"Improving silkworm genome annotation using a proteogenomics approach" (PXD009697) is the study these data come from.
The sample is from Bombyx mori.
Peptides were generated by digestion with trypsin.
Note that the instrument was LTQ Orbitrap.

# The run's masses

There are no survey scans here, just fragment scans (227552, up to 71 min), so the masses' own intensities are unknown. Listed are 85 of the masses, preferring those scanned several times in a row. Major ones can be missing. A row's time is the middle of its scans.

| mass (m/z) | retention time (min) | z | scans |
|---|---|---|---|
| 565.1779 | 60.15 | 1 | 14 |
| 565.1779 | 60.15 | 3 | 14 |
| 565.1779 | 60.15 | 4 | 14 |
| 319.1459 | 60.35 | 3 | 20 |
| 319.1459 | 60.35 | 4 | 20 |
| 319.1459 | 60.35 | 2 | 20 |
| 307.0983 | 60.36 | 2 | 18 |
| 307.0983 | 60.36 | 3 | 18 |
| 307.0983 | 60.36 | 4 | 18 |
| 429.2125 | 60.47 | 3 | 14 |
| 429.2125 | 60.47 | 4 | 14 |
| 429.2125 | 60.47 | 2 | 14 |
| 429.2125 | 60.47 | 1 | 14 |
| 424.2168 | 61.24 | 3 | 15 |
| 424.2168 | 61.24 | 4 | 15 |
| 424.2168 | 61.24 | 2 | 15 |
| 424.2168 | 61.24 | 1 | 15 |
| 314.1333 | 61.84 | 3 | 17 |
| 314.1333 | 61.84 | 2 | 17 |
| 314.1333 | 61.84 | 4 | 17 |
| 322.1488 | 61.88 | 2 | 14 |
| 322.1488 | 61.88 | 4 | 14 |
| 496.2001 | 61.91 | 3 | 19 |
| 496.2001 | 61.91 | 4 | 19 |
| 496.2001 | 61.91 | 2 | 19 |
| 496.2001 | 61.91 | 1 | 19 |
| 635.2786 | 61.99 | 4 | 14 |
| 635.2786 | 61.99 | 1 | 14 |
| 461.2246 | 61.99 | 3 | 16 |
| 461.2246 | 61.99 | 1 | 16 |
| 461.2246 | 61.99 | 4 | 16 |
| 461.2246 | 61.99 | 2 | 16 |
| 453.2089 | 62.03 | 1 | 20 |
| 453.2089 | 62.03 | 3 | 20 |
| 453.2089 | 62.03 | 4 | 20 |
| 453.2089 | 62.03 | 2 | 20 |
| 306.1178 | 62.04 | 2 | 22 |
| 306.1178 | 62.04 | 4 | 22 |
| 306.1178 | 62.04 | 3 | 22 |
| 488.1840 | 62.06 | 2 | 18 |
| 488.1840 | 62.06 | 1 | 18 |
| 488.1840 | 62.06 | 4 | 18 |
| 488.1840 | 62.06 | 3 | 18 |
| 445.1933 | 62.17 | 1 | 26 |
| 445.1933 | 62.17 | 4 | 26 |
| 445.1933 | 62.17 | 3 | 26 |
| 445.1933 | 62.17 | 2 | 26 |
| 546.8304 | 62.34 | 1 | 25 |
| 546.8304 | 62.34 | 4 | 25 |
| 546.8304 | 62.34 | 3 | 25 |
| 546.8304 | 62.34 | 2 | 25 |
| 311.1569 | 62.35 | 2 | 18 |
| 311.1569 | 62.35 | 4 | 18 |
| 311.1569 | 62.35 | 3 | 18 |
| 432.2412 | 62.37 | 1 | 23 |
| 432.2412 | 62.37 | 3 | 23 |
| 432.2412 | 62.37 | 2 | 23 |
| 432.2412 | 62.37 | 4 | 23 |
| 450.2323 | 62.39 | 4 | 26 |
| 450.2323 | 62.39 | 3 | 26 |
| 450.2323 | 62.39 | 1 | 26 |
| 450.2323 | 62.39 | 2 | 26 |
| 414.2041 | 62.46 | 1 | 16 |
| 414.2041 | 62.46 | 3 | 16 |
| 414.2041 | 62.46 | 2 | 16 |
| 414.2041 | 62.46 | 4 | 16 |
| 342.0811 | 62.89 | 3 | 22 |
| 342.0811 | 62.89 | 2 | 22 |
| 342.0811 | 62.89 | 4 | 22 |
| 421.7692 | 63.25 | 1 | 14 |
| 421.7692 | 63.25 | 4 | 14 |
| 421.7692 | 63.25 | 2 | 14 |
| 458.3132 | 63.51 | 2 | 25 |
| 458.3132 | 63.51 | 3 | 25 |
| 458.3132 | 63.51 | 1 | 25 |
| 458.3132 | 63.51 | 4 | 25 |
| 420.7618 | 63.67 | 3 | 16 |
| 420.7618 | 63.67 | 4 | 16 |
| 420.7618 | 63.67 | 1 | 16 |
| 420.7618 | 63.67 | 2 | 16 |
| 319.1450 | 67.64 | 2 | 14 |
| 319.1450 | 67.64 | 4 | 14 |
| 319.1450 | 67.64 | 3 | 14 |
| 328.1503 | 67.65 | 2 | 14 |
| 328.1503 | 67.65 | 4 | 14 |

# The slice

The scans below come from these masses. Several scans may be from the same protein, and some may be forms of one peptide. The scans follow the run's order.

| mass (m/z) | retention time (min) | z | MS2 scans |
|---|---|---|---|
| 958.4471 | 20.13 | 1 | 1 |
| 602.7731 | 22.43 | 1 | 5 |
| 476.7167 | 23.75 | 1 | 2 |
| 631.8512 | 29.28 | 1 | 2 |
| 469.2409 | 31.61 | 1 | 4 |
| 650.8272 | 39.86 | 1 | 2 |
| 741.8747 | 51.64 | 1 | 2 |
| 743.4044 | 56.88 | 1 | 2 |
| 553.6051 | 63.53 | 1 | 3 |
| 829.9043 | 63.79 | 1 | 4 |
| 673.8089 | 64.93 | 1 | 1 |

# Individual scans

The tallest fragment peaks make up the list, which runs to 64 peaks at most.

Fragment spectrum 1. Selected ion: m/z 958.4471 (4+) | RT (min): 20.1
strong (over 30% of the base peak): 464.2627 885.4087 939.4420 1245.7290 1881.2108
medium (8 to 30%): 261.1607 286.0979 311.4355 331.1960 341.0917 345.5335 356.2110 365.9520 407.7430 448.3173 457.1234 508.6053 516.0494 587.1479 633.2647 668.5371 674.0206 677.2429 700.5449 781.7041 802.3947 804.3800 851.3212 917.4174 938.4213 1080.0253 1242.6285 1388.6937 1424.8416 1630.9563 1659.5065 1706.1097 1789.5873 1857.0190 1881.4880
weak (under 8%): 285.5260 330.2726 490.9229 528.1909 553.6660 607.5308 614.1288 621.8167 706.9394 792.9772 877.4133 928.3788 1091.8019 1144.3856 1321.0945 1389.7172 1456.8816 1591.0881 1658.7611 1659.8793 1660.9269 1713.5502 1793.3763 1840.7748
Fragment annotation: no assignments
Proposed peptides: not identified

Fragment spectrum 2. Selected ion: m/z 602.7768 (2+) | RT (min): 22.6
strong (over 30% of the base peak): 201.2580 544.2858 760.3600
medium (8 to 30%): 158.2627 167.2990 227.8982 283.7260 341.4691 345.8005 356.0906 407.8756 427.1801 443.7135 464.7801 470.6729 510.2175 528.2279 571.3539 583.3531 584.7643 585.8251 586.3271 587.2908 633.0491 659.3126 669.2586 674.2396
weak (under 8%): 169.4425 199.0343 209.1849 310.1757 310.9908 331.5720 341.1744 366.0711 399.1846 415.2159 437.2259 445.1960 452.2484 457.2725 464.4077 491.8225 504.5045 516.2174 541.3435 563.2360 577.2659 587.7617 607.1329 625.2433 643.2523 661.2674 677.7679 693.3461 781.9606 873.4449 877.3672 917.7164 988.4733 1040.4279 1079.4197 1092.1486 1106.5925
Fragment annotation: 310.18 [y2], 544.29 [y4], 659.31 [y5], 760.36 [y6], 873.44 [y7], 437.23 [y7^2], 988.47 [y8], 445.20 [b4], 661.27 [b6], 427.18 [b4-H2O], 528.23 [b5-H2O], 643.25 [b6-H2O], 877.37 [b8-H2O], 1040.43 [b9-H2O]
Proposed peptides:
#1 ESDLTDPHYK, probability 99%

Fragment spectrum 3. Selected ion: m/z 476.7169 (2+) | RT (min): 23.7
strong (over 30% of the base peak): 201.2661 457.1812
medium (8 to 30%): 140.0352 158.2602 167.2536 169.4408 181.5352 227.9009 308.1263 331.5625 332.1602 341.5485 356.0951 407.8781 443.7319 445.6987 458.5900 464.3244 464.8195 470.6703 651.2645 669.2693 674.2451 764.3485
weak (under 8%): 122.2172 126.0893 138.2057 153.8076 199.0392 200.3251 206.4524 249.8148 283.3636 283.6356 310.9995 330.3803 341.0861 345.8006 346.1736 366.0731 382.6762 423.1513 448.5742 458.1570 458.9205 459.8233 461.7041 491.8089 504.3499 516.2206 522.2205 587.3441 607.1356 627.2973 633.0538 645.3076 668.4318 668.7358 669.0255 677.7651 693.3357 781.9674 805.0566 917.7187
Fragment annotation: 308.13 [y2], 423.15 [y3], 522.22 [y4], 651.26 [y5], 764.35 [y6], 382.68 [y6^2], 645.31 [b6], 627.30 [b6-H2O]
Proposed peptides:
#1 TSIEVDC[+58.0055]K, probability 90%

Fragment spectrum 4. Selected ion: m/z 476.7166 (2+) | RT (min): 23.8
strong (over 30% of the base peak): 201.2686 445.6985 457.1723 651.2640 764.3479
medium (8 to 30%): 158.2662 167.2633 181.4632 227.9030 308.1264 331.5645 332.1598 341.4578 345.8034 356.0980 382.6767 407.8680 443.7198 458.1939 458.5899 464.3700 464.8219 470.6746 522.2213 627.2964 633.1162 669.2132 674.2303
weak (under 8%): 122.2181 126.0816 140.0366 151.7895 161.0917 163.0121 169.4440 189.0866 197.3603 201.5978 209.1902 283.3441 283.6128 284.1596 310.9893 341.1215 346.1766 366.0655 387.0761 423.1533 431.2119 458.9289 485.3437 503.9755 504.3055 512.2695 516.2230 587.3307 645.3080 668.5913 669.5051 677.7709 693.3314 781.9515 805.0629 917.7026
The same precursor as scan 3 and at about the same time. The peaks in common include that scan's b6, y2, y3, y4, y5, y6 and y6^2.
Fragment annotation: 308.13 [y2], 423.15 [y3], 522.22 [y4], 651.26 [y5], 764.35 [y6], 382.68 [y6^2], 189.09 [b2], 431.21 [b4], 645.31 [b6], 284.16 [b3-H2O], 512.27 [b5-H2O], 627.30 [b6-H2O], 161.09 [a2]
Proposed peptides:
#1 TSIEVDC[+58.0055]K, probability 90%

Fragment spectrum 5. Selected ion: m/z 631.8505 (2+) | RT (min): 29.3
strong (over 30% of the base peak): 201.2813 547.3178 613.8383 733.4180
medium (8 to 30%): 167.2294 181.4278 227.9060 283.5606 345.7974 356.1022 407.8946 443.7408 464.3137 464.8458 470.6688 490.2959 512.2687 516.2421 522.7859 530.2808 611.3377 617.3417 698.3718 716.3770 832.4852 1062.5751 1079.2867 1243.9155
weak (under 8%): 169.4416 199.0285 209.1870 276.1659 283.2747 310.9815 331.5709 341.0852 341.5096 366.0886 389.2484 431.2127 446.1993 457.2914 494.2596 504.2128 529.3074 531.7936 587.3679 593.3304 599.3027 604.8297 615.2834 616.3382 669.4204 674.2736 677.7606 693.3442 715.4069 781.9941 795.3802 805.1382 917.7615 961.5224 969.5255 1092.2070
Fragment annotation: 276.17 [y2], 389.25 [y3], 490.30 [y4], 547.32 [y5], 733.42 [y7], 832.49 [y8], 961.52 [y9], 1062.58 [y10], 531.79 [y10^2], 431.21 [b4], 530.28 [b5], 716.38 [b7], 529.31 [y5-H2O], 616.34 [y6-H2O], 715.41 [y7-H2O], 522.79 [y10-H2O^2], 512.27 [b5-H2O], 611.34 [b6-H2O], 698.37 [b7-H2O], 969.53 [b10-H2O]
Proposed peptides:
#1 VTTQ(deam)VVSGTLTR, probability 99%

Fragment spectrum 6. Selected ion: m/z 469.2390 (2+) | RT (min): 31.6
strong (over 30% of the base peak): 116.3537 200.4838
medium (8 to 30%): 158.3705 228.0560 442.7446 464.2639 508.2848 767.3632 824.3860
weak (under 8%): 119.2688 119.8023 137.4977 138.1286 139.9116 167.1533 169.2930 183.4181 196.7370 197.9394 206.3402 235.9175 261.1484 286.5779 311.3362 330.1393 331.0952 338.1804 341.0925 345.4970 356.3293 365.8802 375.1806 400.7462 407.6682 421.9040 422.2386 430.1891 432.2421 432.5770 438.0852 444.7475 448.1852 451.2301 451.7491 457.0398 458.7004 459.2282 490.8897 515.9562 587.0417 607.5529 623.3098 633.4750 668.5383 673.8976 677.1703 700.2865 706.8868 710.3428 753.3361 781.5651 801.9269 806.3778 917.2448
Fragment annotation: 338.18 [y2], 508.28 [y4], 623.31 [y5], 710.34 [y6], 767.36 [y7], 824.39 [y8], 430.19 [b5], 375.18 [y7-H2O^2], 806.38 [y8-H2O]
Proposed peptides:
#1 IGGSDGLYR, probability 99%

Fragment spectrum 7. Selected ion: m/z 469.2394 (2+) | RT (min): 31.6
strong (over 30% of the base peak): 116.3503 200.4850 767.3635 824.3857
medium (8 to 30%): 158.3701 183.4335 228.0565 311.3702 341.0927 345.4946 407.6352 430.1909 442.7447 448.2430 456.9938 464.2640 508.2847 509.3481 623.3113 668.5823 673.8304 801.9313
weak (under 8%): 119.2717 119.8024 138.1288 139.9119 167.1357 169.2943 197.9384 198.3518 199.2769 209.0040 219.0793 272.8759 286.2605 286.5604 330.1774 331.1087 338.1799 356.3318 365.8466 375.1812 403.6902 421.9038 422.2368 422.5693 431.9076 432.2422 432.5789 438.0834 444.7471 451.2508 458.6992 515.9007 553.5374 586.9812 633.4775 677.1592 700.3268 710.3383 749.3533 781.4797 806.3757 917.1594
The same precursor as scan 6 and at about the same time. Shared peaks include scan 6's b5, y2, y4, y5, y6, y7 and y8.
Fragment annotation: 338.18 [y2], 508.28 [y4], 623.31 [y5], 710.34 [y6], 767.36 [y7], 824.39 [y8], 430.19 [b5], 749.35 [y7-H2O], 375.18 [y7-H2O^2], 806.38 [y8-H2O], 403.69 [y8-H2O^2]
Proposed peptides:
#1 IGGSDGLYR, probability 99%

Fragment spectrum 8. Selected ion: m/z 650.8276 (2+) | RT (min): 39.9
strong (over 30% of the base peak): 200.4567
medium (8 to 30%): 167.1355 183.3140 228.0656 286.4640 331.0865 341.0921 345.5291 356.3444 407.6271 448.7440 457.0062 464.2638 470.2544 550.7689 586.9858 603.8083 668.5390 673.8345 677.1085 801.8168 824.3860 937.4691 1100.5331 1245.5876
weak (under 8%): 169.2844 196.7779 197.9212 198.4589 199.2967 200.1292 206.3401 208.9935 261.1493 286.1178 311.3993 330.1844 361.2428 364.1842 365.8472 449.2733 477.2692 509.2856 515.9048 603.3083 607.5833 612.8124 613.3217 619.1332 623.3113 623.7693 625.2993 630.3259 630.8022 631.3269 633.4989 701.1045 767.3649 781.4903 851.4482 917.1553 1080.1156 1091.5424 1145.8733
Relative to scan 7, the neutral mass is about 363.18 Da heavier. Recurring here: that scan's y5, y7 and y8.
Fragment annotation: 623.31 [y5], 767.36 [y7], 824.39 [y8], 937.47 [y9], 1100.53 [y10], 550.77 [y10^2], 364.18 [b3], 477.27 [b4], 449.27 [a4]
Proposed peptides:
#1 TVYIGGSDGLYR, probability 80%
#2 none of these, probability 20%

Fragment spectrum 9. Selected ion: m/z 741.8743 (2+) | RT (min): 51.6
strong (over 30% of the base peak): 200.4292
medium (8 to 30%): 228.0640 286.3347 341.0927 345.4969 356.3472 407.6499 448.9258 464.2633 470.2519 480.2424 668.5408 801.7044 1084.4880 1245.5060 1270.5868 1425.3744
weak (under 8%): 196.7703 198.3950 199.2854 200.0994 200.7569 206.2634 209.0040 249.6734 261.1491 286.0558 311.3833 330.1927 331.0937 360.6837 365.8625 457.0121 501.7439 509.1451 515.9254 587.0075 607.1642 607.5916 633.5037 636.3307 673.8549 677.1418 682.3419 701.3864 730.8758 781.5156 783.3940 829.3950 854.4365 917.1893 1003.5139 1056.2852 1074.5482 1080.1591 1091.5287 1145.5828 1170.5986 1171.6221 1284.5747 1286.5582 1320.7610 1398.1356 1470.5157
Fragment annotation: 480.24 [y4], 636.33 [y6], 783.39 [y7], 854.44 [y8], 1084.49 [y10], 1270.59 [y12], 1074.55 [b11], 682.34 [b7-H2O]
Proposed peptides:
#1 IVSVDDAFGVAFDK, probability 90%

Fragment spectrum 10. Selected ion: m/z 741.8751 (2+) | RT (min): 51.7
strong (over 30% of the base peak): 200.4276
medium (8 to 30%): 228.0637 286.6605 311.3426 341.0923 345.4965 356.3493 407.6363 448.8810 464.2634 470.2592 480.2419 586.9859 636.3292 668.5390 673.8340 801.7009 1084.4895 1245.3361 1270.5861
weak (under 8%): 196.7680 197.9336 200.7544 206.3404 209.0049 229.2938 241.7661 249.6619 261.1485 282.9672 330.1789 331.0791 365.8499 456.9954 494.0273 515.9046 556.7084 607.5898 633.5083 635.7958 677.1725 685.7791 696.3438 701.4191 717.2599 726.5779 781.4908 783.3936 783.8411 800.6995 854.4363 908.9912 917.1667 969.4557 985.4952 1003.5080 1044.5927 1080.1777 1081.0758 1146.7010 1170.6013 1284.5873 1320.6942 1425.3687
The same precursor as scan 9 and at about the same time. Recurring here: that scan's y4, y6, y7, y8, y10 and y12.
Fragment annotation: 480.24 [y4], 636.33 [y6], 783.39 [y7], 854.44 [y8], 969.46 [y9], 1084.49 [y10], 1270.59 [y12], 635.80 [y12^2], 1003.51 [b10], 985.50 [b10-H2O]
Proposed peptides:
#1 IVSVDDAFGVAFDK, probability 99%

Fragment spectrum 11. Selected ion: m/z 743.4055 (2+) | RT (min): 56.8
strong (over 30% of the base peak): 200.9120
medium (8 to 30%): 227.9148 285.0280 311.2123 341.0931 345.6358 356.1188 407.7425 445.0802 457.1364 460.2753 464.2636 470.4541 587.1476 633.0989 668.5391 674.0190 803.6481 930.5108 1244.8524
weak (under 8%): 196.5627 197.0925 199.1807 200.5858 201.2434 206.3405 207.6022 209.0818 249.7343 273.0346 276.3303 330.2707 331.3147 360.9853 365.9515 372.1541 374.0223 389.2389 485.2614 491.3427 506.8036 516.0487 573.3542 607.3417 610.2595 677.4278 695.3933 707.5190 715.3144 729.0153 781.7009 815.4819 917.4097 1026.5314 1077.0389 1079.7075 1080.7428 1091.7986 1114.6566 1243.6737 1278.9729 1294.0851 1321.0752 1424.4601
Fragment annotation: 389.24 [y3], 460.28 [y4], 573.35 [y5], 815.48 [y7], 930.51 [y8], 1243.67 [y11], 1026.53 [b9]
Proposed peptides:
#1 IQ(deam)EAIDQ(deam)LLALEK, probability 75%
#2 none of these, probability 25%

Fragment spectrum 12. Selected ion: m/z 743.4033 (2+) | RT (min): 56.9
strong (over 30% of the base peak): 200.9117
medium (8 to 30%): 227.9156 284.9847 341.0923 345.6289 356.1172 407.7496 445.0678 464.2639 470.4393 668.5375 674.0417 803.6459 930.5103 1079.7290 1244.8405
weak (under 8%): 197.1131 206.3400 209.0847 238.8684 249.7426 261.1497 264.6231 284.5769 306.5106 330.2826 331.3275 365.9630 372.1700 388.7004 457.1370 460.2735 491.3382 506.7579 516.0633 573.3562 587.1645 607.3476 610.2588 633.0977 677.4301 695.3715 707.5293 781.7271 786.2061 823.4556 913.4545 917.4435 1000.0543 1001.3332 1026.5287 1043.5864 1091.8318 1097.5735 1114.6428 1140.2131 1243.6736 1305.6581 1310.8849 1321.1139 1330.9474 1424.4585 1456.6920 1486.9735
Fragment annotation: 460.27 [y4], 573.36 [y5], 930.51 [y8], 1043.59 [y9], 1114.64 [y10], 1243.67 [y11], 372.17 [b3], 913.45 [b8], 1026.53 [b9], 1097.57 [b10]
Proposed peptides:
#1 IQ(deam)EAIDQ(deam)LLALEK, probability 70%
#2 none of these, probability 30%

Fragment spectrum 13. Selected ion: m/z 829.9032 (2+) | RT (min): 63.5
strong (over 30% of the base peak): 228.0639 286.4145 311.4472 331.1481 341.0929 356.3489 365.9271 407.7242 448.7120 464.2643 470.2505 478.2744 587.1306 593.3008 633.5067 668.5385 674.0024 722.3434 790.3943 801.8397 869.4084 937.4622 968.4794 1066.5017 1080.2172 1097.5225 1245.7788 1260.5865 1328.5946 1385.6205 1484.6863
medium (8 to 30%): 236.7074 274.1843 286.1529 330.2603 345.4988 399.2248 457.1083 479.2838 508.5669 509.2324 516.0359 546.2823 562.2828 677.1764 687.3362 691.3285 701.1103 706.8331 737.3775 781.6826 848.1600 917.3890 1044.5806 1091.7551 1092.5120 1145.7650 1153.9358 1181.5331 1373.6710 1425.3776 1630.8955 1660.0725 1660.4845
Fragment annotation: 274.18 [y2], 478.27 [y4], 593.30 [y5], 722.34 [y6], 869.41 [y7], 968.48 [y8], 1097.52 [y9], 1260.59 [y10], 1373.67 [y11], 687.34 [y11^2], 399.22 [b4], 562.28 [b5], 691.33 [b6], 790.39 [b7], 937.46 [b8], 1066.50 [b9], 1181.53 [b10], 1328.59 [b11], 1385.62 [b12], 1484.69 [b13]
Proposed peptides:
#1 DAVLYEVFEDFGVR, probability 99%

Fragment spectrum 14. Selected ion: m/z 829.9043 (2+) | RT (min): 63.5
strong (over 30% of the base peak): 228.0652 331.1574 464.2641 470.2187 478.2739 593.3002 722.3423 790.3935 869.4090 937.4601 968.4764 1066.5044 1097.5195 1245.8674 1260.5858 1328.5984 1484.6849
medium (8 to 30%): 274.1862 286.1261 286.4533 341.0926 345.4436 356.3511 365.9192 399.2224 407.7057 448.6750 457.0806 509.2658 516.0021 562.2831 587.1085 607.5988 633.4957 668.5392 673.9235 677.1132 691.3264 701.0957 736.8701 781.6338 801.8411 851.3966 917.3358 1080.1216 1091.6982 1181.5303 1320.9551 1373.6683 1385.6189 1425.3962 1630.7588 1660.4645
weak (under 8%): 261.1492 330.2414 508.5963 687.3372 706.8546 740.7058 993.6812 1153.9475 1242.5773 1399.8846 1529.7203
The same precursor as scan 13 and at about the same time. Shared peaks include that scan's y5, y6, y7, y8, y9, y10, y11 and y11^2.
Fragment annotation: 274.19 [y2], 478.27 [y4], 593.30 [y5], 722.34 [y6], 869.41 [y7], 968.48 [y8], 1097.52 [y9], 1260.59 [y10], 1373.67 [y11], 687.34 [y11^2], 736.87 [y12^2], 399.22 [b4], 562.28 [b5], 691.33 [b6], 790.39 [b7], 937.46 [b8], 1066.50 [b9], 1181.53 [b10], 1328.60 [b11], 1385.62 [b12], 1484.68 [b13], 851.40 [y7-H2O], 1242.58 [y10-H2O]
Proposed peptides:
#1 DAVLYEVFEDFGVR, probability 99%

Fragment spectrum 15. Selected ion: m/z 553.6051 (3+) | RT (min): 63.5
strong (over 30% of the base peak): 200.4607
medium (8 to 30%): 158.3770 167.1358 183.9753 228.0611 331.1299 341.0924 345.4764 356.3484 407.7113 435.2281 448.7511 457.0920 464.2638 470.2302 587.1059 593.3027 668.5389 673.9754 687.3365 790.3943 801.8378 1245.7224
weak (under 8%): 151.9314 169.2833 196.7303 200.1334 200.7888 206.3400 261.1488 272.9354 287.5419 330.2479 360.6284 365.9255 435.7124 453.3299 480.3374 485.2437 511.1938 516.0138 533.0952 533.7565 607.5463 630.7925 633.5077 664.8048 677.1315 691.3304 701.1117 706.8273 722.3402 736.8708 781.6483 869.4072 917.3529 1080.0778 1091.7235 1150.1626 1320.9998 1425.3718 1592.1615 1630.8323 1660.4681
Same neutral mass as scan 14, at another charge and at about the same time. Recurring here: scan 14's b6, b7, y5, y6, y7, y11^2 and y12^2.
Fragment annotation: 593.30 [y5], 722.34 [y6], 869.41 [y7], 630.79 [y10^2], 687.34 [y11^2], 736.87 [y12^2], 691.33 [b6], 790.39 [b7]
Proposed peptides:
#1 DAVLYEVFEDFGVR, probability 90%

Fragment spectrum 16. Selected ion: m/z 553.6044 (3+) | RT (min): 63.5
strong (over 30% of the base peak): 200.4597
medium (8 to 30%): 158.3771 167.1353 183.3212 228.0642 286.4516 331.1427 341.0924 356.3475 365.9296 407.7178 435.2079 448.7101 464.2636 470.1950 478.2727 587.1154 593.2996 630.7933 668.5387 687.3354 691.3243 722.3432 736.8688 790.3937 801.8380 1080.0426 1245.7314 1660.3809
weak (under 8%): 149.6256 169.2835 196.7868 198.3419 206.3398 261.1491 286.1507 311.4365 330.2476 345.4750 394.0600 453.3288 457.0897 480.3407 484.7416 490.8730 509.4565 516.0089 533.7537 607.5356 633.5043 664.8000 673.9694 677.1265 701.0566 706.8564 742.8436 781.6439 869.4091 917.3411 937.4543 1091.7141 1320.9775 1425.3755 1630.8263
Same neutral mass as scan 13, in a different charge state and at about the same time. Shared peaks include that scan's b6, b7, b8, y4, y5, y6, y7 and y11^2.
Fragment annotation: 478.27 [y4], 593.30 [y5], 722.34 [y6], 869.41 [y7], 435.21 [y7^2], 484.74 [y8^2], 630.79 [y10^2], 687.34 [y11^2], 736.87 [y12^2], 691.32 [b6], 790.39 [b7], 937.45 [b8]
Proposed peptides:
#1 DAVLYEVFEDFGVR, probability 99%

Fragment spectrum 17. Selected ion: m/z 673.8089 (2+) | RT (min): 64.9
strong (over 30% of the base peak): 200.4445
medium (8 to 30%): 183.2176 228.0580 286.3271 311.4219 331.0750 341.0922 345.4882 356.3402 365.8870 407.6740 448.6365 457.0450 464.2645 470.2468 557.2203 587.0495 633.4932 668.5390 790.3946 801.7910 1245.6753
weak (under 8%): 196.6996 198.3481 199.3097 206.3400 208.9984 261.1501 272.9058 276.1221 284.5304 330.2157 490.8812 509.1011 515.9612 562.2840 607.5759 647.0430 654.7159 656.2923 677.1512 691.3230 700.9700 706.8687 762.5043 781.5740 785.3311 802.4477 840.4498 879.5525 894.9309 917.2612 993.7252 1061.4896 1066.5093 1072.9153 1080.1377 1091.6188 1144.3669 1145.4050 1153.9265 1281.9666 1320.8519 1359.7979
Against scan 16, the neutral mass is about 312.19 Da lighter. The peaks in common include scan 16's b6 and b7. Shifted by that mass: scan 16's y7 to 557.22 (y4 here).
Fragment annotation: 557.22 [y4], 656.29 [y5], 785.33 [y6], 1061.49 [y8], 562.28 [b5], 691.32 [b6], 790.39 [b7], 1066.51 [b9]
Proposed peptides:
#1 DAVLYEVFEDF, probability 80%
#2 none of these, probability 20%

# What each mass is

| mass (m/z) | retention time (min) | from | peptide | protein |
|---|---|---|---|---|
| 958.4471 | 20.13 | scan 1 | unlabelled | - |
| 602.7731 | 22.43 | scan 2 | ESDLTDPHYK | Cysteine proteinase (A0A8R2C5E0) |
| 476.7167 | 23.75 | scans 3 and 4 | TSIEVDC[+58.0055]K | Cysteine proteinase (A0A8R2C5E0) |
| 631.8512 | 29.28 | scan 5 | VTTQ(deam)VVSGTLTR | Cysteine proteinase (A0A8R2C5E0) |
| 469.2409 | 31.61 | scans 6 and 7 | IGGSDGLYR | Ommochrome-binding protein-like (A0A8R2AL74) |
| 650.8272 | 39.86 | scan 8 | TVYIGGSDGLYR (uncertain) | Ommochrome-binding protein-like (A0A8R2AL74), if the peptide is right |
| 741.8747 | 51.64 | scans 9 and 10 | IVSVDDAFGVAFDK | Ommochrome-binding protein-like (A0A8R2AL74) |
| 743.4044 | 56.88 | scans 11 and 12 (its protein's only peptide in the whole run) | IQ(deam)EAIDQ(deam)LLALEK (uncertain) | Proteasome 26S non-ATPase subunit 12 (Q2F5W8), if the peptide is right (rests on one peptide) |
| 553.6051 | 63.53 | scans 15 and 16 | DAVLYEVFEDFGVR | Ommochrome-binding protein-like (A0A8R2AL74) |
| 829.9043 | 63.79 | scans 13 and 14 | DAVLYEVFEDFGVR | Ommochrome-binding protein-like (A0A8R2AL74) |
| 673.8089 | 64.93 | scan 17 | DAVLYEVFEDF (uncertain) | Ommochrome-binding protein-like (A0A8R2AL74), if the peptide is right |

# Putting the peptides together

- Scans 2, 3, 4 and 5: 3 peptides of Cysteine proteinase (A0A8R2C5E0). These scans cover residues 888-897, 925-936 and 965-972 of its 1999 residues.
- Scans 6, 7, 9, 10, 13, 14, 15 and 16: 3 peptides of Ommochrome-binding protein-like (A0A8R2AL74). These scans cover residues 107-115, 199-212 and 243-256 of its 277 residues. Scans 8 and 17 may belong here too.